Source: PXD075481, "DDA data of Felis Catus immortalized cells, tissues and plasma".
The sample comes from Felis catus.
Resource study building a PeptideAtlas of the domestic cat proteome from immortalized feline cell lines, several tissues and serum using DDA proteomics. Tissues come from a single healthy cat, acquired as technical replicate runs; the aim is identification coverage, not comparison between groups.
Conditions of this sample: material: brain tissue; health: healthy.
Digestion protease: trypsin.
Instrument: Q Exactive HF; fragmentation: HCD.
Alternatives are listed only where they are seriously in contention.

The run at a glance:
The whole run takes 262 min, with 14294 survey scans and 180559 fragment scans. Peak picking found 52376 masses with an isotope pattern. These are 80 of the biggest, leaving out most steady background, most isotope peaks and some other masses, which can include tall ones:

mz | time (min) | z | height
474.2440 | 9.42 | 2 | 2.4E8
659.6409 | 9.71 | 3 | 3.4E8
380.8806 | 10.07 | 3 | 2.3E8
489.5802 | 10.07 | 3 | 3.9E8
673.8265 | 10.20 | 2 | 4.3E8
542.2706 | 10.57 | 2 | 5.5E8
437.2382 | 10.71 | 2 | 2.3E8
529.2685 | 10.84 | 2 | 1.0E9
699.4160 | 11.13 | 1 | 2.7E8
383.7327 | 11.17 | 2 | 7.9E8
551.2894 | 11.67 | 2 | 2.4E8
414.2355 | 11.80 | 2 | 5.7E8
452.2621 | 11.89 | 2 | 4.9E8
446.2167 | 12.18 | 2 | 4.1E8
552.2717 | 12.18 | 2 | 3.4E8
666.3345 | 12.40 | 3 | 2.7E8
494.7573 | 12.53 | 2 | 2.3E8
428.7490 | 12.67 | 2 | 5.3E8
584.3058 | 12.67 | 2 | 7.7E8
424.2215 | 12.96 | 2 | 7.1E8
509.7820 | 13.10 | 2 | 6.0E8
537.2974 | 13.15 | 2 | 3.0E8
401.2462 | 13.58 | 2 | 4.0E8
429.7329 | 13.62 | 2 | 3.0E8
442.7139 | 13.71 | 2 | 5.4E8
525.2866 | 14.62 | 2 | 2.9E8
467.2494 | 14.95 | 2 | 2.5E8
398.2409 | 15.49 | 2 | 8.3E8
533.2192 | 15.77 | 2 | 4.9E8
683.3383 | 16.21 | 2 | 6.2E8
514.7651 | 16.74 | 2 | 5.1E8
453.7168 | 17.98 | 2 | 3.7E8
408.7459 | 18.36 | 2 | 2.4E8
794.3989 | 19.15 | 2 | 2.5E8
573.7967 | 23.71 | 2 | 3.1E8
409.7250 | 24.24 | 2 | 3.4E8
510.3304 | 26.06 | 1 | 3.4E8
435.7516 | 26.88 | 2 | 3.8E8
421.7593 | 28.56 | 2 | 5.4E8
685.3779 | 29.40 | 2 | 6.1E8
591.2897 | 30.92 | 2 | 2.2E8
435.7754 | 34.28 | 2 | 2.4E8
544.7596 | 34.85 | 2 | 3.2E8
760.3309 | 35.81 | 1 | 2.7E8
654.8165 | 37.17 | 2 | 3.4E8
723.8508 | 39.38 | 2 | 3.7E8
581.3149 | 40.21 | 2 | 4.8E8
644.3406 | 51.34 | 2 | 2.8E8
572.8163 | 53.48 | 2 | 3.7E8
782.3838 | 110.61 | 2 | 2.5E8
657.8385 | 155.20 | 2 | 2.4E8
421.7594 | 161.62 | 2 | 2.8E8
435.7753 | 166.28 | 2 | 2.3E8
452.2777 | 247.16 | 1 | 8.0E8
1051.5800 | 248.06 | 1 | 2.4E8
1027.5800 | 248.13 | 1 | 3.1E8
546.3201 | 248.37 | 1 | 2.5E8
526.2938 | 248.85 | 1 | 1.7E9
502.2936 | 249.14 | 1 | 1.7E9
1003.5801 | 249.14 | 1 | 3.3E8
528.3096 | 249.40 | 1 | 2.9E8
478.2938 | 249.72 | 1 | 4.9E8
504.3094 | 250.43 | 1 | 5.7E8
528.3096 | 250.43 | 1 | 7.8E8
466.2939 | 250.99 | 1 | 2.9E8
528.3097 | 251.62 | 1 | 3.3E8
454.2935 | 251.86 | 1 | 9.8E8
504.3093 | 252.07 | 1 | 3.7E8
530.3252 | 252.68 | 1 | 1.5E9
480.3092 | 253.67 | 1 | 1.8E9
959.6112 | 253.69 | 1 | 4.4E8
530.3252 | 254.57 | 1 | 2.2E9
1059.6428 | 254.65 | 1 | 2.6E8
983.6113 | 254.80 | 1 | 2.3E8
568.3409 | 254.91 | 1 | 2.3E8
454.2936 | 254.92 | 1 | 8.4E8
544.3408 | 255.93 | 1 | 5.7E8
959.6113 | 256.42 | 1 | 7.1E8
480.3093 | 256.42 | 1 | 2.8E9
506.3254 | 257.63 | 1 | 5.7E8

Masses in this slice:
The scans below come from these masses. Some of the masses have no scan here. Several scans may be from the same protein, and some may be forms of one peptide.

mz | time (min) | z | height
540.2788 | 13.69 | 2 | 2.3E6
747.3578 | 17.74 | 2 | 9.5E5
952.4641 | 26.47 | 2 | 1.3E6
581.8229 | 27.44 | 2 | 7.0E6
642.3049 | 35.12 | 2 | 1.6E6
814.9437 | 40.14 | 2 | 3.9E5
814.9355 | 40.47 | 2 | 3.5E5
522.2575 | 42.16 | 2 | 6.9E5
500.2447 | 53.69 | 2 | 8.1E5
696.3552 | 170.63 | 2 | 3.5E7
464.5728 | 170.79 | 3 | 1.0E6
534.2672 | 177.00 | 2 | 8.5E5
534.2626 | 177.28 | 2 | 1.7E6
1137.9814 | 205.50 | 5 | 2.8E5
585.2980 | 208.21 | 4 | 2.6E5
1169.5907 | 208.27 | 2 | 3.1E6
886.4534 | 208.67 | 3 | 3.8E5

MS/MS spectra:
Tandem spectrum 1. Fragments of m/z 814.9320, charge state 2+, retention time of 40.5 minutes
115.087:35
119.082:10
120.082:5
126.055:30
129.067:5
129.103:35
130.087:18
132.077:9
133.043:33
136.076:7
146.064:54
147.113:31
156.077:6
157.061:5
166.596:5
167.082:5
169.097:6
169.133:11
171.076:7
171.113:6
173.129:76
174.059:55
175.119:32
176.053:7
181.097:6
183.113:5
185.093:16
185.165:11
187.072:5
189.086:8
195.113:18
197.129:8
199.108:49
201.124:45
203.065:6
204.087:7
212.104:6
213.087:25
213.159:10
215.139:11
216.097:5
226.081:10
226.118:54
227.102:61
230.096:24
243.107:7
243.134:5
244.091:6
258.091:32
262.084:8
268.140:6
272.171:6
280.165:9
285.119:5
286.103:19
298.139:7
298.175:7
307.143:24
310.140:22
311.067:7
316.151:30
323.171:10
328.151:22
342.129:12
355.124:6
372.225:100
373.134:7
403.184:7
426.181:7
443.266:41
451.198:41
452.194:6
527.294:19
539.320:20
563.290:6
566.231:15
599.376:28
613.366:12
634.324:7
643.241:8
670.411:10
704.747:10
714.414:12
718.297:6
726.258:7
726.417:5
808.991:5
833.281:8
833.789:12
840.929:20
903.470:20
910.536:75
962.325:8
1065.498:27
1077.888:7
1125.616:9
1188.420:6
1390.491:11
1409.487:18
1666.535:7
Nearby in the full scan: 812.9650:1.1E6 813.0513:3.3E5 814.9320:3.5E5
Peak annotations:
ion	m/z
y1-H2O	129.103
y1-NH3	130.087
y1	147.113
a2	173.129
b2-H2O	183.113
b2	201.124
internal PVT-H2O	280.165
b3-H2O	298.139
internal PVT	298.175
b3	316.151
y3	372.225
b4	403.184
y4	443.266
y5-NH3	539.320
y6	613.366
y7	714.414
y9	910.536
Candidate: SLDSTSQPVTGLAPQK
Estimated confidence: 0.99
Source protein: protein-tyrosine-phosphatase (PTPRZ1, A0ABI7W2L8)

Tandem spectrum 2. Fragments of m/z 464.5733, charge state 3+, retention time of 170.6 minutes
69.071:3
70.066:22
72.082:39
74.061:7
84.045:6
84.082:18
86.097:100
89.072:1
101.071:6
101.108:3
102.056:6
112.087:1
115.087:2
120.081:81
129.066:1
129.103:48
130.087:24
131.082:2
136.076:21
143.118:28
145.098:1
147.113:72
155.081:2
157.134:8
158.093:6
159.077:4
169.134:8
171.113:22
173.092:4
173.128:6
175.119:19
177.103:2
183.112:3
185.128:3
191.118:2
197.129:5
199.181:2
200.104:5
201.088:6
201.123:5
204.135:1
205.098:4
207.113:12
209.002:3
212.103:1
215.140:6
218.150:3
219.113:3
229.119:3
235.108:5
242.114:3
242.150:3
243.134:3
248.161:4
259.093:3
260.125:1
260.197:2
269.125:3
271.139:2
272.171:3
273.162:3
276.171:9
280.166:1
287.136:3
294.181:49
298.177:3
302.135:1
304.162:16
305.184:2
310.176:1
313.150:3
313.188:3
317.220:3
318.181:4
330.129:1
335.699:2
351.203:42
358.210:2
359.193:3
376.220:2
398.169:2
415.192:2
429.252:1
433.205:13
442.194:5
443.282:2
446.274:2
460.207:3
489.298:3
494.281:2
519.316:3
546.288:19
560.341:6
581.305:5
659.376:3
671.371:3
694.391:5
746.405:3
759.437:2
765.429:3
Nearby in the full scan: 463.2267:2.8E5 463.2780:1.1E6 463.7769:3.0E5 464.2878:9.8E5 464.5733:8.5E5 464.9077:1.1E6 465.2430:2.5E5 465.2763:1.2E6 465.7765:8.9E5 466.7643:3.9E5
Peak annotations:
ion	m/z
imm V	72.082
a1	74.061
imm E-H2O	84.045
imm L/I	86.097
imm E	102.056
imm R-NH3	112.087
a2	131.082
y1-NH3	158.093
b2	159.077
y1	175.119
b3-H2O	242.114
b3	260.125
y2-NH3	287.136
internal TAE	302.135
y2	304.162
b4-H2O	313.150
y3-H2O	415.192
y3	433.205
b5-H2O	442.194
b5	460.207
y4	546.288
y5	659.376
y6	746.405
Candidate: TGTAEVSSILEER
Estimated confidence: 0.99
Source protein: ATP synthase subunit alpha (ATP5F1A, A0ABI7YD11)
Further peaks fit a co-eluting peptide: GLAQALQTK [z=2] - y1 147.113, b2 171.113, b3 242.150, y2 248.161, y3 376.220, y5 560.341, y7 759.437

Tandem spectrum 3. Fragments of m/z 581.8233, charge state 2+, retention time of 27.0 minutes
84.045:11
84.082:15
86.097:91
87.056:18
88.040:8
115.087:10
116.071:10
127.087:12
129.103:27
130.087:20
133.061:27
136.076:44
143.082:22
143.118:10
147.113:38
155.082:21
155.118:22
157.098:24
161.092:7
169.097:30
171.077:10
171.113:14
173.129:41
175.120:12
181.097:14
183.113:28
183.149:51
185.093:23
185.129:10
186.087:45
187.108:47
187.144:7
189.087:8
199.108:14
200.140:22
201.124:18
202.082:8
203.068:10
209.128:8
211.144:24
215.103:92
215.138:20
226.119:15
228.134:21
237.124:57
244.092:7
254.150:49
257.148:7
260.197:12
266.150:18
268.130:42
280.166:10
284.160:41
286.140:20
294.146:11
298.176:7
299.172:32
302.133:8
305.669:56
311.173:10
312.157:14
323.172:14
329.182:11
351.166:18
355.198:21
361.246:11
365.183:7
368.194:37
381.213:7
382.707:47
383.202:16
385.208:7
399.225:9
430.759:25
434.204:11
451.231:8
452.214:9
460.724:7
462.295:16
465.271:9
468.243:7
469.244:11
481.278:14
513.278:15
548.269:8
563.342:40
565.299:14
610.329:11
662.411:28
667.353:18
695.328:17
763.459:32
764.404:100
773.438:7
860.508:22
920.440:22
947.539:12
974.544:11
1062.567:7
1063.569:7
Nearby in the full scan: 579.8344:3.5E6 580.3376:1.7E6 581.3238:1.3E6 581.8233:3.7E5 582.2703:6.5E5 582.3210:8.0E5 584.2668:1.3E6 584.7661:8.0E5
Peak annotations:
ion	m/z
imm L/I	86.097
a2	161.092
b2-H2O	171.077
y1	175.120
b2	189.087
b3-H2O	268.130
b3	286.140
y6++	305.669
b4-H2O	381.213
y8++	382.707
b4	399.225
y5	513.278
y6	610.329
y7	667.353
y8	764.404
y10	974.544
Candidate: STPLPGPPGSPR
Estimated confidence: 0.95
Source protein: BR serine/threonine kinase 1 (BRSK1, A0ABI7YSG3)
Further peaks fit a co-eluting peptide: VDSPTVTTTLK [z=2] - y1 147.113, b2 215.103, y2 260.197, b3 302.133, y3 361.246, y4 462.295, y5 563.342, y6 662.411, y7 763.459, y8 860.508, y9 947.539, y10 1062.567

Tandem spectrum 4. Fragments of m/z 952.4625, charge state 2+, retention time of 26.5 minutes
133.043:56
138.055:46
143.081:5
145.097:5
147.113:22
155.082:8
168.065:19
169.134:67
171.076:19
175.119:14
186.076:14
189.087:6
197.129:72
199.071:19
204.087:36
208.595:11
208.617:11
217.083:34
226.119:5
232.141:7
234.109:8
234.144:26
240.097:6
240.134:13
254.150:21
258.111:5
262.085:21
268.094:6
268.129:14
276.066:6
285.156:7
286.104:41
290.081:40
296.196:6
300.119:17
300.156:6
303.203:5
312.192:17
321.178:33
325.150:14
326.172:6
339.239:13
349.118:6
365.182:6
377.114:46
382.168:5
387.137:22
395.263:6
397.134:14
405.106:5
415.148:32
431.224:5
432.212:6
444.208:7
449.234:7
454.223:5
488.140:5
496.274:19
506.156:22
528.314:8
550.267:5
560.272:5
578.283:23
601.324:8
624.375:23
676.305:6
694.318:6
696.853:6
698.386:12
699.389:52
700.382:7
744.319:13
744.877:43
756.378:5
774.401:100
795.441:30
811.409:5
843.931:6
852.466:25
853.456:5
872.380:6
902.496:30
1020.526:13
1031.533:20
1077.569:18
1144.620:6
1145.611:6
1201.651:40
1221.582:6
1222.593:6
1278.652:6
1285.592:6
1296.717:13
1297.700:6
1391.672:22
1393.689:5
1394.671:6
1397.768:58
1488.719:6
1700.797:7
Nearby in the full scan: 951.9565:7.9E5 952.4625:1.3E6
Peak annotations:
ion	m/z
imm C(cam)	133.043
y1	147.113
a2	189.087
b2-H2O	199.071
b2	217.083
y2	234.144
internal PVG	254.150
internal GLE	300.156
y3	321.178
internal EPV	326.172
a3	349.118
b3	377.114
internal C(+57.02)EP	387.137
internal DC(+57.02)E	405.106
y4-H2O	431.224
y4-NH3	432.212
internal VEQS	444.208
y4	449.234
b4-H2O	488.140
internal PVGLE	496.274
b4	506.156
y5-H2O	560.272
y5	578.283
y11++	601.324
internal PVGLEK	624.375
y13++	699.389
y7-H2O	756.378
y7	774.401
y15++	843.931
b8	872.380
y8	902.496
y9	1031.533
y10	1144.620
y11	1201.651
y13	1397.768
Candidate: TDC(+57.02)EPVGLEKPVEQSSK via the M+1 peak
Estimated confidence: 0.99
Source protein: Scaffold attachment factor B (SAFB, A0ABI7ZQH9)

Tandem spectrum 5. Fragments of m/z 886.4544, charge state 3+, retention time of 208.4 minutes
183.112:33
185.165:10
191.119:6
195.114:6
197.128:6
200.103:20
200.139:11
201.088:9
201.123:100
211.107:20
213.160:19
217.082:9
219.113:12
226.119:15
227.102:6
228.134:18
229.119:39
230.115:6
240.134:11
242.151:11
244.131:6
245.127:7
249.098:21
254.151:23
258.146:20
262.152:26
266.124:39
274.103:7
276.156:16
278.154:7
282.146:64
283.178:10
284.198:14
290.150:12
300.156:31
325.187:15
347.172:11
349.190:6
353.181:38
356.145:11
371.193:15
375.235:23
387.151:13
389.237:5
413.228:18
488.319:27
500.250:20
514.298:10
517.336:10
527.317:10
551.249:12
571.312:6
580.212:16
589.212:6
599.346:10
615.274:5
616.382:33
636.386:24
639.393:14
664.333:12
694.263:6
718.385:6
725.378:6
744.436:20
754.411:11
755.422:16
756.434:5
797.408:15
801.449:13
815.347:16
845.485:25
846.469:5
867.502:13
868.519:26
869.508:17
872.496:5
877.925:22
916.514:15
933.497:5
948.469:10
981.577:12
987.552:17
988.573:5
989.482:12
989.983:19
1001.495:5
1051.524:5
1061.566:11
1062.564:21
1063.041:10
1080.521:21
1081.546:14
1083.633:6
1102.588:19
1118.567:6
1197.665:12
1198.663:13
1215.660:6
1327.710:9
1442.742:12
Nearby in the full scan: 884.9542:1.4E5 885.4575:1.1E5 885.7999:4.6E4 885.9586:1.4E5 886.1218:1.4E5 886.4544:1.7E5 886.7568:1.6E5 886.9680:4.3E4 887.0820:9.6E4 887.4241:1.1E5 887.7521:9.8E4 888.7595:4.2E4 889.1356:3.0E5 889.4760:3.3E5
Peak annotations:
ion	m/z
y2-NH3	245.127
y2	262.152
y3	375.235
y4	488.319
y5-NH3	599.346
y5	616.382
b12++	664.333
y6	744.436
y7	845.485
y8	916.514
b18-H2O++	948.469
y9	987.552
y10	1102.588
y11-H2O	1197.665
y11-NH3	1198.663
y11	1215.660
Candidate: YREVAAFAQFGSDLDAATQQLLSR
Estimated confidence: 0.90
Source protein: ATP synthase subunit alpha (ATP5F1A, A0ABI7YD11)

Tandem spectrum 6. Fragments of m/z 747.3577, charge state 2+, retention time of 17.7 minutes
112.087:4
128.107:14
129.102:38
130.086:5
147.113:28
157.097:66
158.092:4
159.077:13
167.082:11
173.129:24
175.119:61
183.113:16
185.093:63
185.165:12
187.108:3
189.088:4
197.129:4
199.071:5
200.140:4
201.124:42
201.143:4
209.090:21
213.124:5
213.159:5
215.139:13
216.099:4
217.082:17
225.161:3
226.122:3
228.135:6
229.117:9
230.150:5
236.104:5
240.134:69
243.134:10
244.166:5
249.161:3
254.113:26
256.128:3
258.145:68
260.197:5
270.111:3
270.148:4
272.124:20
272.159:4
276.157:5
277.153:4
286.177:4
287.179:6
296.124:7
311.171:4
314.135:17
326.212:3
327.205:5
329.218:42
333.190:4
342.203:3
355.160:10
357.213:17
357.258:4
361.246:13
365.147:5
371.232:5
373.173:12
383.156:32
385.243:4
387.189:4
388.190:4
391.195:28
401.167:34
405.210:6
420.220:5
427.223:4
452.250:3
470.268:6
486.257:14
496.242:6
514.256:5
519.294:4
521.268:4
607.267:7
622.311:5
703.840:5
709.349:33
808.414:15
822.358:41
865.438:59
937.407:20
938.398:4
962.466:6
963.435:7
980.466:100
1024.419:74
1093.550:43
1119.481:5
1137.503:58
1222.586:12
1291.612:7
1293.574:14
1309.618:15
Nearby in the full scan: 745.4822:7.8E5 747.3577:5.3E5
Peak annotations:
ion	m/z
imm R-NH3	112.087
y1-NH3	158.092
a2	173.129
y1	175.119
b2-H2O	183.113
b2	201.124
a3	230.150
b3-H2O	240.134
b3	258.145
a4	329.218
b4	357.213
internal TGVI	371.232
y3	391.195
y5	607.267
y7	822.358
y9	1024.419
y10-H2O	1119.481
y10	1137.503
Candidate: VTGVISDSQTDTDR
Estimated confidence: 0.98
Source protein: protein-tyrosine-phosphatase (PTPRZ1, A0ABI7W2L8)

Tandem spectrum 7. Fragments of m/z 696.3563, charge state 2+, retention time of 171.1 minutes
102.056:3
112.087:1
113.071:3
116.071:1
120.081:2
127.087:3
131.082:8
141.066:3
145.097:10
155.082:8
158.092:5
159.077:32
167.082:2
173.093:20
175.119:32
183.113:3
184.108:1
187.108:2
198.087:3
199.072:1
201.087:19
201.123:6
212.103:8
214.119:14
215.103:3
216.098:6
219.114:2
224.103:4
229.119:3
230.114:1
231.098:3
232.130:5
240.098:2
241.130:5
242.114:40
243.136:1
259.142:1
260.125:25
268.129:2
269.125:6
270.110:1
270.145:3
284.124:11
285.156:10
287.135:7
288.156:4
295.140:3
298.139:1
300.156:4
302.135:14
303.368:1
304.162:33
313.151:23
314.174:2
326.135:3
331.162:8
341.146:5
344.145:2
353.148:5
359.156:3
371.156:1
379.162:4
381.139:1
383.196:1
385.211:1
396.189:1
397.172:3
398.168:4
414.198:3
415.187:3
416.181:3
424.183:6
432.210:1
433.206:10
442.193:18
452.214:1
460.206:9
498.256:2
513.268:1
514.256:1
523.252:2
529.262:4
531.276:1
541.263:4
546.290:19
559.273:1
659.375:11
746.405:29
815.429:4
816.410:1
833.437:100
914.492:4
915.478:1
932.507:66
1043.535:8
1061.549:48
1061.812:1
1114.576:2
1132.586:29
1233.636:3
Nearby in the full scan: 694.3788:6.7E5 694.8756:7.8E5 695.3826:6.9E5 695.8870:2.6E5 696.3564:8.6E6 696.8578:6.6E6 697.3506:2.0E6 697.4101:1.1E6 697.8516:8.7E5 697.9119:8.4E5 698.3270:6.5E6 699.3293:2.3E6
The same neutral mass as scan 2, at another charge and at about the same time. Shared peaks include scan 2's b3, b5, y1, y2, y3, y4, y5 and y6.
Peak annotations:
ion	m/z
imm E	102.056
imm R-NH3	112.087
a2	131.082
b2-H2O	141.066
internal TA-CO	145.097
internal TA-H2O	155.082
y1-NH3	158.092
b2	159.077
internal TA	173.093
y1	175.119
internal SI-H2O	183.113
internal VS	187.108
internal AE	201.087
internal SI	201.123
internal GTA-H2O	212.103
internal EV	229.119
internal GTA	230.114
a3	232.130
b3-H2O	242.114
internal LE	243.136
b3	260.125
internal SSI-H2O	270.145
internal TAE-H2O	284.124
y2-NH3	287.135
internal SSI	288.156
internal AEV	300.156
internal TAE	302.135
y2	304.162
b4-H2O	313.151
b4	331.162
internal GTAE	359.156
y3-NH3	416.181
a5	432.210
y3	433.206
b5-H2O	442.193
b5	460.206
y4-NH3	529.262
y9++	531.276
b6-H2O	541.263
y4	546.290
b6	559.273
y5	659.375
y6	746.405
y7-H2O	815.429
y7-NH3	816.410
y7	833.437
y8-H2O	914.492
y8-NH3	915.478
y8	932.507
y9-H2O	1043.535
y9	1061.549
y10-H2O	1114.576
y10	1132.586
y11	1233.636
Candidate: TGTAEVSSILEER
Estimated confidence: 0.99
Source protein: ATP synthase subunit alpha (ATP5F1A, A0ABI7YD11)

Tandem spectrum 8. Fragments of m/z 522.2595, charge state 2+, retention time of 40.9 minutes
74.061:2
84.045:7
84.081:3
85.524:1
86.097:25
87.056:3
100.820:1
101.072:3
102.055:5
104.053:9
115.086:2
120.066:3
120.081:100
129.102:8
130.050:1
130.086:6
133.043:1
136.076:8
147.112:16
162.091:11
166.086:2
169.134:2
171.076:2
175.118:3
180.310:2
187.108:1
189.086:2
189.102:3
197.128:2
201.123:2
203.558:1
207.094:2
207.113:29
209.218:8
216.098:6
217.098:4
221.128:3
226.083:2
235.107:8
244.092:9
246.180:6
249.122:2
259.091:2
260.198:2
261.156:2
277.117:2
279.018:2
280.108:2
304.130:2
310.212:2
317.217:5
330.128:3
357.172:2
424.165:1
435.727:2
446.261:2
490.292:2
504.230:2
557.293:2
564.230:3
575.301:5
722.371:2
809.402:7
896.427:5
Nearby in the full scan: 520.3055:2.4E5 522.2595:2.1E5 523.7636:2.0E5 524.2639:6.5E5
Peak annotations:
ion	m/z
imm E-H2O	84.045
imm K-NH3	84.081
imm E	102.055
imm F	120.081
y1-H2O	129.102
y1-NH3	130.086
y1	147.112
a2	207.113
b2-H2O	217.098
b2	235.107
y2	246.180
internal FE-CO	249.122
internal EE	259.091
internal FE	277.117
b3-H2O	304.130
y3	317.217
internal EEA	330.128
y4	446.261
y5-H2O	557.293
y5	575.301
y6	722.371
y7	809.402
y8	896.427
Candidate: FSSFEEAVK
Estimated confidence: 0.99
Source protein: protein-tyrosine-phosphatase (PTPRZ1, A0ABI7W2L8)

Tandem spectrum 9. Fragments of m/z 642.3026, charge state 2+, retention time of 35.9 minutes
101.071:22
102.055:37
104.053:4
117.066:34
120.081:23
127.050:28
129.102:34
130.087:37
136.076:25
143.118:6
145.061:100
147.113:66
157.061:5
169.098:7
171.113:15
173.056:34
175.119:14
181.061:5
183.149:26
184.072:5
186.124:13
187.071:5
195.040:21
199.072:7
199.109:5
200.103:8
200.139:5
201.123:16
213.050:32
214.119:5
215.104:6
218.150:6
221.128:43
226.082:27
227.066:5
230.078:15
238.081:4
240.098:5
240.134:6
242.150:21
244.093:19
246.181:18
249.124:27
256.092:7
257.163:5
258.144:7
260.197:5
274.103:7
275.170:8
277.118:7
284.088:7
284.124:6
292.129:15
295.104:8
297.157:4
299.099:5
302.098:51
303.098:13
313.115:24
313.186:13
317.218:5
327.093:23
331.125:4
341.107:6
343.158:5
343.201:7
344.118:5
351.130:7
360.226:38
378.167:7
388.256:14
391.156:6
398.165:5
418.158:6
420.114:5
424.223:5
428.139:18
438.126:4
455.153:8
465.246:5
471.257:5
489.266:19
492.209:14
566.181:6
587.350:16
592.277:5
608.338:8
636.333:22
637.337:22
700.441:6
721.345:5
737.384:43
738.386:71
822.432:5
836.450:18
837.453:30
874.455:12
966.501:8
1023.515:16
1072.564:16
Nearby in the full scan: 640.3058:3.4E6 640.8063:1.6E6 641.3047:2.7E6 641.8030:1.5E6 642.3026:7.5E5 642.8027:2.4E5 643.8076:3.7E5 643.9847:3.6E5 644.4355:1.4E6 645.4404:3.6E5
Peak annotations:
ion	m/z
imm Q	101.071
a1	102.055
imm M	104.053
y1-H2O	129.102
y1-NH3	130.087
imm Y	136.076
y1	147.113
y2-H2O	200.139
y2-NH3	201.123
y2	218.150
b2-H2O	226.082
b2-NH3	227.066
b2	244.093
b3-H2O	313.115
y3	317.218
b3	331.125
y5	608.338
y7	822.432
Candidate: ENSMDVYQVAK
Estimated confidence: 0.99
Source protein: protein-tyrosine-phosphatase (PTPRZ1, A0ABI7W2L8)

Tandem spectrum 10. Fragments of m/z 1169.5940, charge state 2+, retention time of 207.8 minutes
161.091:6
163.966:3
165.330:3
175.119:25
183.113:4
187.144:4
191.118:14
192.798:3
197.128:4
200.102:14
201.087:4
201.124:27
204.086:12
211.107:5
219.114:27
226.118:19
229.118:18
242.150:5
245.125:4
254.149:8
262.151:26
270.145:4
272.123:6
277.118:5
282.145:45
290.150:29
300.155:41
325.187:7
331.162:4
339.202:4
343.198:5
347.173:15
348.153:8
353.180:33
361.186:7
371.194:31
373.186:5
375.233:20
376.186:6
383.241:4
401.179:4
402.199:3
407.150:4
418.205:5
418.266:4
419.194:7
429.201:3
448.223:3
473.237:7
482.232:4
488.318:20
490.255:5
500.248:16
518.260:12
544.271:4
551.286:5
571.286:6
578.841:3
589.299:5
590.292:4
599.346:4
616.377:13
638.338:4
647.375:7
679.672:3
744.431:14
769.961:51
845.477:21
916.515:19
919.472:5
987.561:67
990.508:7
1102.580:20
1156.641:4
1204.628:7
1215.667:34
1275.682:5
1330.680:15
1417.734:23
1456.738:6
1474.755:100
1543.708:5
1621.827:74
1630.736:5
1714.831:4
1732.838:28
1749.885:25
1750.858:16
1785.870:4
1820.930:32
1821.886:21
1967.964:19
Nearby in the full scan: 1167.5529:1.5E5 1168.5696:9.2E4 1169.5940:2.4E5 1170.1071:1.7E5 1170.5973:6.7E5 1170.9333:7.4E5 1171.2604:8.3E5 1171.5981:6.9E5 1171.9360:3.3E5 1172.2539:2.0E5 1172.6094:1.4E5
Relative to scan 5, the neutral mass is about 319.17 Da lighter. Recurring here: that scan's y4, y5, y6, y7, y8, y9, y10 and y11.
Peak annotations:
ion	m/z
y1	175.119
internal AF-CO	191.118
internal AQ	200.102
a2	201.124
b2-H2O	211.107
internal AF	219.114
b2	229.118
internal QL	242.150
y2-NH3	245.125
y2	262.151
b3-H2O	282.145
internal AAF	290.150
b3	300.155
a4	343.198
internal FAQ	347.173
b4-H2O	353.180
internal AAFA	361.186
b4	371.194
y3	375.233
internal AFAQ	418.205
y4	488.318
b5-H2O	500.248
b5	518.260
b6-H2O	571.286
b6	589.299
y5-NH3	599.346
y5	616.377
y6	744.431
y7	845.477
y8	916.515
y9	987.561
y10	1102.580
y11	1215.667
y12	1330.680
y13	1417.734
y14-H2O	1456.738
y14	1474.755
y15	1621.827
y16-NH3	1732.838
y16	1749.885
y17	1820.930
y18	1967.964
Candidate: EVAAFAQFGSDLDAATQQLLSR
Estimated confidence: 0.99
Source protein: ATP synthase subunit alpha (ATP5F1A, A0ABI7YD11)

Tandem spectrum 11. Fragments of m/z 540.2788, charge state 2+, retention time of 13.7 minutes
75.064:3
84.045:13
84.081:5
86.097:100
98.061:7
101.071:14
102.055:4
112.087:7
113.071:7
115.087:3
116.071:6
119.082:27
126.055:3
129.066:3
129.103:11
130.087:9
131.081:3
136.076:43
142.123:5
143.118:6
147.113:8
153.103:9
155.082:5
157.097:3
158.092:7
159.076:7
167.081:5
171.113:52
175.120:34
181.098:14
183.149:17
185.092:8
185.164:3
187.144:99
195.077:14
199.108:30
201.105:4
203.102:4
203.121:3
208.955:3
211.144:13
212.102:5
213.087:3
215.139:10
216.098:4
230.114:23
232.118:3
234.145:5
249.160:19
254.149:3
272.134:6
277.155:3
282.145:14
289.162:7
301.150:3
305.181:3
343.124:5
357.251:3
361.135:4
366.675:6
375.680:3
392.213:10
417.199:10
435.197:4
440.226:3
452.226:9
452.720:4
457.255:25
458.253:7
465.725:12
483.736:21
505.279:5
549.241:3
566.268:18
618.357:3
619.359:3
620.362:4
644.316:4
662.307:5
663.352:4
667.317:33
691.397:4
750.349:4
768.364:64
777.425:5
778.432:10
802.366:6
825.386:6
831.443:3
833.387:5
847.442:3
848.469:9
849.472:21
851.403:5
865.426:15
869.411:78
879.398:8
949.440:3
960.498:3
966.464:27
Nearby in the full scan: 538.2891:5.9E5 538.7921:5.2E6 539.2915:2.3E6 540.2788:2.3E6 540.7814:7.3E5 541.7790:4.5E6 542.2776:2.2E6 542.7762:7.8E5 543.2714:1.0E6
Peak annotations:
ion	m/z
imm L/I	86.097
imm R-NH3	112.087
imm Y	136.076
y1-NH3	158.092
internal PT-CO	171.113
y1	175.120
internal PT-H2O	181.098
a2	183.149
internal TT-H2O	185.092
internal PT	199.108
internal TT	203.102
b2	211.144
internal TN	216.098
y2-NH3	272.134
y2	289.162
y6-H2O++	375.680
y3-NH3	435.197
y3	452.226
y8++	483.736
y4-NH3	549.241
y4	566.268
y5	667.317
y6-H2O	750.349
y6	768.364
y7-H2O	851.403
y7	869.411
y8-NH3	949.440
y8	966.464
Candidate: IPTTTNYNR
Estimated confidence: 0.99
Source protein: protein-tyrosine-phosphatase (PTPRZ1, A0ABI7W2L8)

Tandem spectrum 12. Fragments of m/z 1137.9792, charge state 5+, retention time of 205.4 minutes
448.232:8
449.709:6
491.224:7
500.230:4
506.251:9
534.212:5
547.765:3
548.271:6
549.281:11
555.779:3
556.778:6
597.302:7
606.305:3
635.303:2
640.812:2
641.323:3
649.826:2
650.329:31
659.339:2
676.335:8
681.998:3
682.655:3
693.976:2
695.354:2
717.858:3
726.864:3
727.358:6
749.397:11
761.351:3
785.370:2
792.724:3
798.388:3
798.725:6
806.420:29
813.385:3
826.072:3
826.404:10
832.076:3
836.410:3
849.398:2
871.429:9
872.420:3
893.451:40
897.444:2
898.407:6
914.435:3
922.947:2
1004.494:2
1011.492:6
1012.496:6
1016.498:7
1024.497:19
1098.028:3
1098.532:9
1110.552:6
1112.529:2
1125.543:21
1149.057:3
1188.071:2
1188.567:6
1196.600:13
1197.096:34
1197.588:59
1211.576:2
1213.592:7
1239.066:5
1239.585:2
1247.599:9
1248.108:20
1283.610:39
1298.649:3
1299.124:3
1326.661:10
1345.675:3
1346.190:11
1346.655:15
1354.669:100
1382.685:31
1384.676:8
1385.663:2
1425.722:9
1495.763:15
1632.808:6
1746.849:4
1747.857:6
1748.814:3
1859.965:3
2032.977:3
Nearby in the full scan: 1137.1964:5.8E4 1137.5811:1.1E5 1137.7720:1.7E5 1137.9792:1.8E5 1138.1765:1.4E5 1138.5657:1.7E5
Peak annotations: nothing assigned
Candidate: unidentified

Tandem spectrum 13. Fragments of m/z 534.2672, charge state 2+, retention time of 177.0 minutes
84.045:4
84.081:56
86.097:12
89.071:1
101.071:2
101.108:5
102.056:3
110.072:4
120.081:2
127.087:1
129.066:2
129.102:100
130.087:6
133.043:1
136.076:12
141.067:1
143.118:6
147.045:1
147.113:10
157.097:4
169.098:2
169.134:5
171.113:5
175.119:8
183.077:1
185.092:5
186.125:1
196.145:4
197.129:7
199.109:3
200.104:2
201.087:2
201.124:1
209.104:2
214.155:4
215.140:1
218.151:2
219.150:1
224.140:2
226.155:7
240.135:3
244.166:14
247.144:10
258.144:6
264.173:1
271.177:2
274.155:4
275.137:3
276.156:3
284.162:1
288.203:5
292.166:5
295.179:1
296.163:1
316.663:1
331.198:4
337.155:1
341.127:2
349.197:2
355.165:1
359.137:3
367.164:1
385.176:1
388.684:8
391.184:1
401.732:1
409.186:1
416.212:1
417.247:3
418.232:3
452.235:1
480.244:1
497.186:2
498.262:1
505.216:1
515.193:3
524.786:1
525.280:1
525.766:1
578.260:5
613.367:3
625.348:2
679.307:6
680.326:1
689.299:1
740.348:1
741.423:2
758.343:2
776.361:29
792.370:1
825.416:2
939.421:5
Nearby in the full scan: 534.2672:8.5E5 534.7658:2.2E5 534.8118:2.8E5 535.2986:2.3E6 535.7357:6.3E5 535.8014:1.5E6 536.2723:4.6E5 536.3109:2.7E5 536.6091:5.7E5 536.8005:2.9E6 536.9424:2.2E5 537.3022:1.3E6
Peak annotations:
ion	m/z
imm K-NH3	84.081
a1	101.108
y1-H2O	129.102
y1-NH3	130.087
imm C(cam)	133.043
imm Y	136.076
y1	147.113
y2-H2O	226.155
y2	244.166
a2	264.173
b2-H2O	274.155
b2-NH3	275.137
b2	292.166
y3	331.198
internal PTC(+57.02)-H2O	341.127
internal PTC(+57.02)	359.137
y7++	388.684
y4	418.232
y5	578.260
y6	679.307
y7	776.361
y8	939.421
Candidate: KYPTC(+57.02)SSPK
Estimated confidence: 0.99
Source protein: protein-tyrosine-phosphatase (PTPRZ1, A0ABI7W2L8)

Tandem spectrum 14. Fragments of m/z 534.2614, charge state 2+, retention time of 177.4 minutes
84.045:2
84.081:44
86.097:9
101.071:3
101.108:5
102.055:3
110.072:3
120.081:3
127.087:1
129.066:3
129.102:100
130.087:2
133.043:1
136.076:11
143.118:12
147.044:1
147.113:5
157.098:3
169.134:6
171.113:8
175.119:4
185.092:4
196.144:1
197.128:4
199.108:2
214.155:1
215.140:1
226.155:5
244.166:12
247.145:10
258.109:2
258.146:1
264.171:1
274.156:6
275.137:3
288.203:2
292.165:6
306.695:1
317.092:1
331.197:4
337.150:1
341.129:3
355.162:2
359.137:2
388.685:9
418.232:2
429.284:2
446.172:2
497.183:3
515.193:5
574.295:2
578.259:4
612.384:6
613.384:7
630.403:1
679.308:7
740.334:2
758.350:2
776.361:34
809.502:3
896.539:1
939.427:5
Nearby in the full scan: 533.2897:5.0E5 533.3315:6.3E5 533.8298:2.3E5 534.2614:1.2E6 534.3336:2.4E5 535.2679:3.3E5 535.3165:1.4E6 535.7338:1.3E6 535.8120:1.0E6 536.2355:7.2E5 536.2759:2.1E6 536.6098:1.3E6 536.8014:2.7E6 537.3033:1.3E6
The same precursor as scan 13 and at about the same time. Recurring here: that scan's y2, y3, y4, y5, y6, y7, y7++ and y8.
Peak annotations:
ion	m/z
imm K-NH3	84.081
a1	101.108
y1-H2O	129.102
y1-NH3	130.087
imm C(cam)	133.043
imm Y	136.076
y1	147.113
y2-H2O	226.155
y2	244.166
a2	264.171
b2-H2O	274.156
b2-NH3	275.137
b2	292.165
y3	331.197
internal PTC(+57.02)-H2O	341.129
internal PTC(+57.02)	359.137
y7++	388.685
y4	418.232
internal PTC(+57.02)S	446.172
y5	578.259
y6	679.308
y7-H2O	758.350
y7	776.361
y8	939.427
Candidate: KYPTC(+57.02)SSPK
Estimated confidence: 0.99
Source protein: protein-tyrosine-phosphatase (PTPRZ1, A0ABI7W2L8)

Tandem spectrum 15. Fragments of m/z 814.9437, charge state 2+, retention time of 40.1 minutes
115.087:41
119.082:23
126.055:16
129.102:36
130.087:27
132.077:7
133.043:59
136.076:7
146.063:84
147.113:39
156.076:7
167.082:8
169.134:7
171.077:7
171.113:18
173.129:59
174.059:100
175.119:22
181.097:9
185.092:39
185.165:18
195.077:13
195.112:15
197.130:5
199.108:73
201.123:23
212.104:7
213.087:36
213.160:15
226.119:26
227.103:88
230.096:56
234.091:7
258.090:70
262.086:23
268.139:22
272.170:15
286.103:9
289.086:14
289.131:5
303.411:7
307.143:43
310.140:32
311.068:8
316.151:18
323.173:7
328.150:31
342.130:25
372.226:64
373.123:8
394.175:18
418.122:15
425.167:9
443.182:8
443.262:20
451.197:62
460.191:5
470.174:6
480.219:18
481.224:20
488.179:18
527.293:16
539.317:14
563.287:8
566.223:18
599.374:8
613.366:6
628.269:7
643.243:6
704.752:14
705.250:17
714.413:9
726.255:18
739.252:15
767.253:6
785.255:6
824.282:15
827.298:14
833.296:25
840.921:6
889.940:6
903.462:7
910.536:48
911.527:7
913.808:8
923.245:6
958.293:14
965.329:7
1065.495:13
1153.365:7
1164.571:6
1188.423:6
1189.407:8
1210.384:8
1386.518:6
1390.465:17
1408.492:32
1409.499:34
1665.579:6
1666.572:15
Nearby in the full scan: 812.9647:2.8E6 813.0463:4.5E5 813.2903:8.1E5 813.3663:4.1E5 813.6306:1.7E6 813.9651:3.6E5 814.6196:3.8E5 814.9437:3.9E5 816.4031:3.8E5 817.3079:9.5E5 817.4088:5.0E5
The same precursor as scan 1 and at about the same time. Shared peaks include scan 1's b2, b3, y1, y3, y4, y6, y7 and y9.
Peak annotations:
ion	m/z
y1-H2O	129.102
y1-NH3	130.087
y1	147.113
a2	173.129
b2	201.123
b3	316.151
y3	372.226
y4	443.262
y5-NH3	539.317
y6	613.366
y7	714.413
y9	910.536
Candidate: SLDSTSQPVTGLAPQK
Estimated confidence: 0.90
Source protein: protein-tyrosine-phosphatase (PTPRZ1, A0ABI7W2L8)

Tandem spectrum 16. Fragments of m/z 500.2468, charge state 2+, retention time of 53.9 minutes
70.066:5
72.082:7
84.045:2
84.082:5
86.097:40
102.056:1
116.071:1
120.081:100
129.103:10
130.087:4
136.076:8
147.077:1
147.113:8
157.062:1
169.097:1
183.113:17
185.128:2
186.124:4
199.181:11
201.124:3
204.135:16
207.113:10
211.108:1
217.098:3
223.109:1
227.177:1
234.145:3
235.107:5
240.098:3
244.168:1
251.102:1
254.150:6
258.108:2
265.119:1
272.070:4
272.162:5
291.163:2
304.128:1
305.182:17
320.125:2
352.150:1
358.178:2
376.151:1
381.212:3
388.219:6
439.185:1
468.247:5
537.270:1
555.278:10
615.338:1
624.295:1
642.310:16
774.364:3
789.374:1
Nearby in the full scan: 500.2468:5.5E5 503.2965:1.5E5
Peak annotations:
ion	m/z
imm V	72.082
a1	84.045
imm K-NH3	84.082
imm F	120.081
y1-H2O	129.103
y1-NH3	130.087
imm Y	136.076
y1	147.113
a2	183.113
y2-H2O	186.124
y2	204.135
internal FS-CO	207.113
b2	211.108
internal FS-H2O	217.098
internal SY-CO	223.109
internal FS	235.107
internal SY	251.102
internal YT	265.119
y3	305.182
internal SYT	352.150
b3	358.178
internal SSYT	439.185
y4	468.247
y5-H2O	537.270
y5	555.278
y6-H2O	624.295
y6	642.310
y7	789.374
Candidate: (-17.03)-QVFSSYTGK
Estimated confidence: 0.99
Source protein: protein-tyrosine-phosphatase (PTPRZ1, A0ABI7W2L8)

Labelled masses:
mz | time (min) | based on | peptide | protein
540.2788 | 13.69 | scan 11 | IPTTTNYNR | PTPRZ1
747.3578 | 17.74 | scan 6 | VTGVISDSQTDTDR | PTPRZ1
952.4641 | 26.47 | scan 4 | TDC(+57.02)EPVGLEKPVEQSSK via the M+1 peak | SAFB
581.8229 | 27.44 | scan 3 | STPLPGPPGSPR | BRSK1
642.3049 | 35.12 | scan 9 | ENSMDVYQVAK | PTPRZ1
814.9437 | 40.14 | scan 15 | SLDSTSQPVTGLAPQK | PTPRZ1
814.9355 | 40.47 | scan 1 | SLDSTSQPVTGLAPQK | PTPRZ1
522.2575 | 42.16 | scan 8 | FSSFEEAVK | PTPRZ1
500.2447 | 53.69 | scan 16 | (-17.03)-QVFSSYTGK | PTPRZ1
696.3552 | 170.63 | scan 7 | TGTAEVSSILEER | ATP5F1A
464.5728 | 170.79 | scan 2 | TGTAEVSSILEER | ATP5F1A
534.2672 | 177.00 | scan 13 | KYPTC(+57.02)SSPK | PTPRZ1
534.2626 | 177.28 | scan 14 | KYPTC(+57.02)SSPK | PTPRZ1
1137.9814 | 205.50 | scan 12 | unknown | -
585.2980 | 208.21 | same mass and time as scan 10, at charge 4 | EVAAFAQFGSDLDAATQQLLSR | ATP5F1A
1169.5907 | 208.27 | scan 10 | EVAAFAQFGSDLDAATQQLLSR | ATP5F1A
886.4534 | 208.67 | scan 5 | YREVAAFAQFGSDLDAATQQLLSR | ATP5F1A

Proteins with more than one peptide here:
- Scans 1, 6, 8, 9, 11, 13, 14, 15 and 16: 7 peptides of protein-tyrosine-phosphatase (PTPRZ1, A0ABI7W2L8). These scans cover residues 124-132, 235-243, 367-375, 533-541, 571-586, 1570-1583 and 2280-2290 of its 2349 residues.
- Scans 2, 5, 7 and 10: 3 peptides of ATP synthase subunit alpha (ATP5F1A, A0ABI7YD11). These scans cover residues 46-58 and 440-463 of its 553 residues.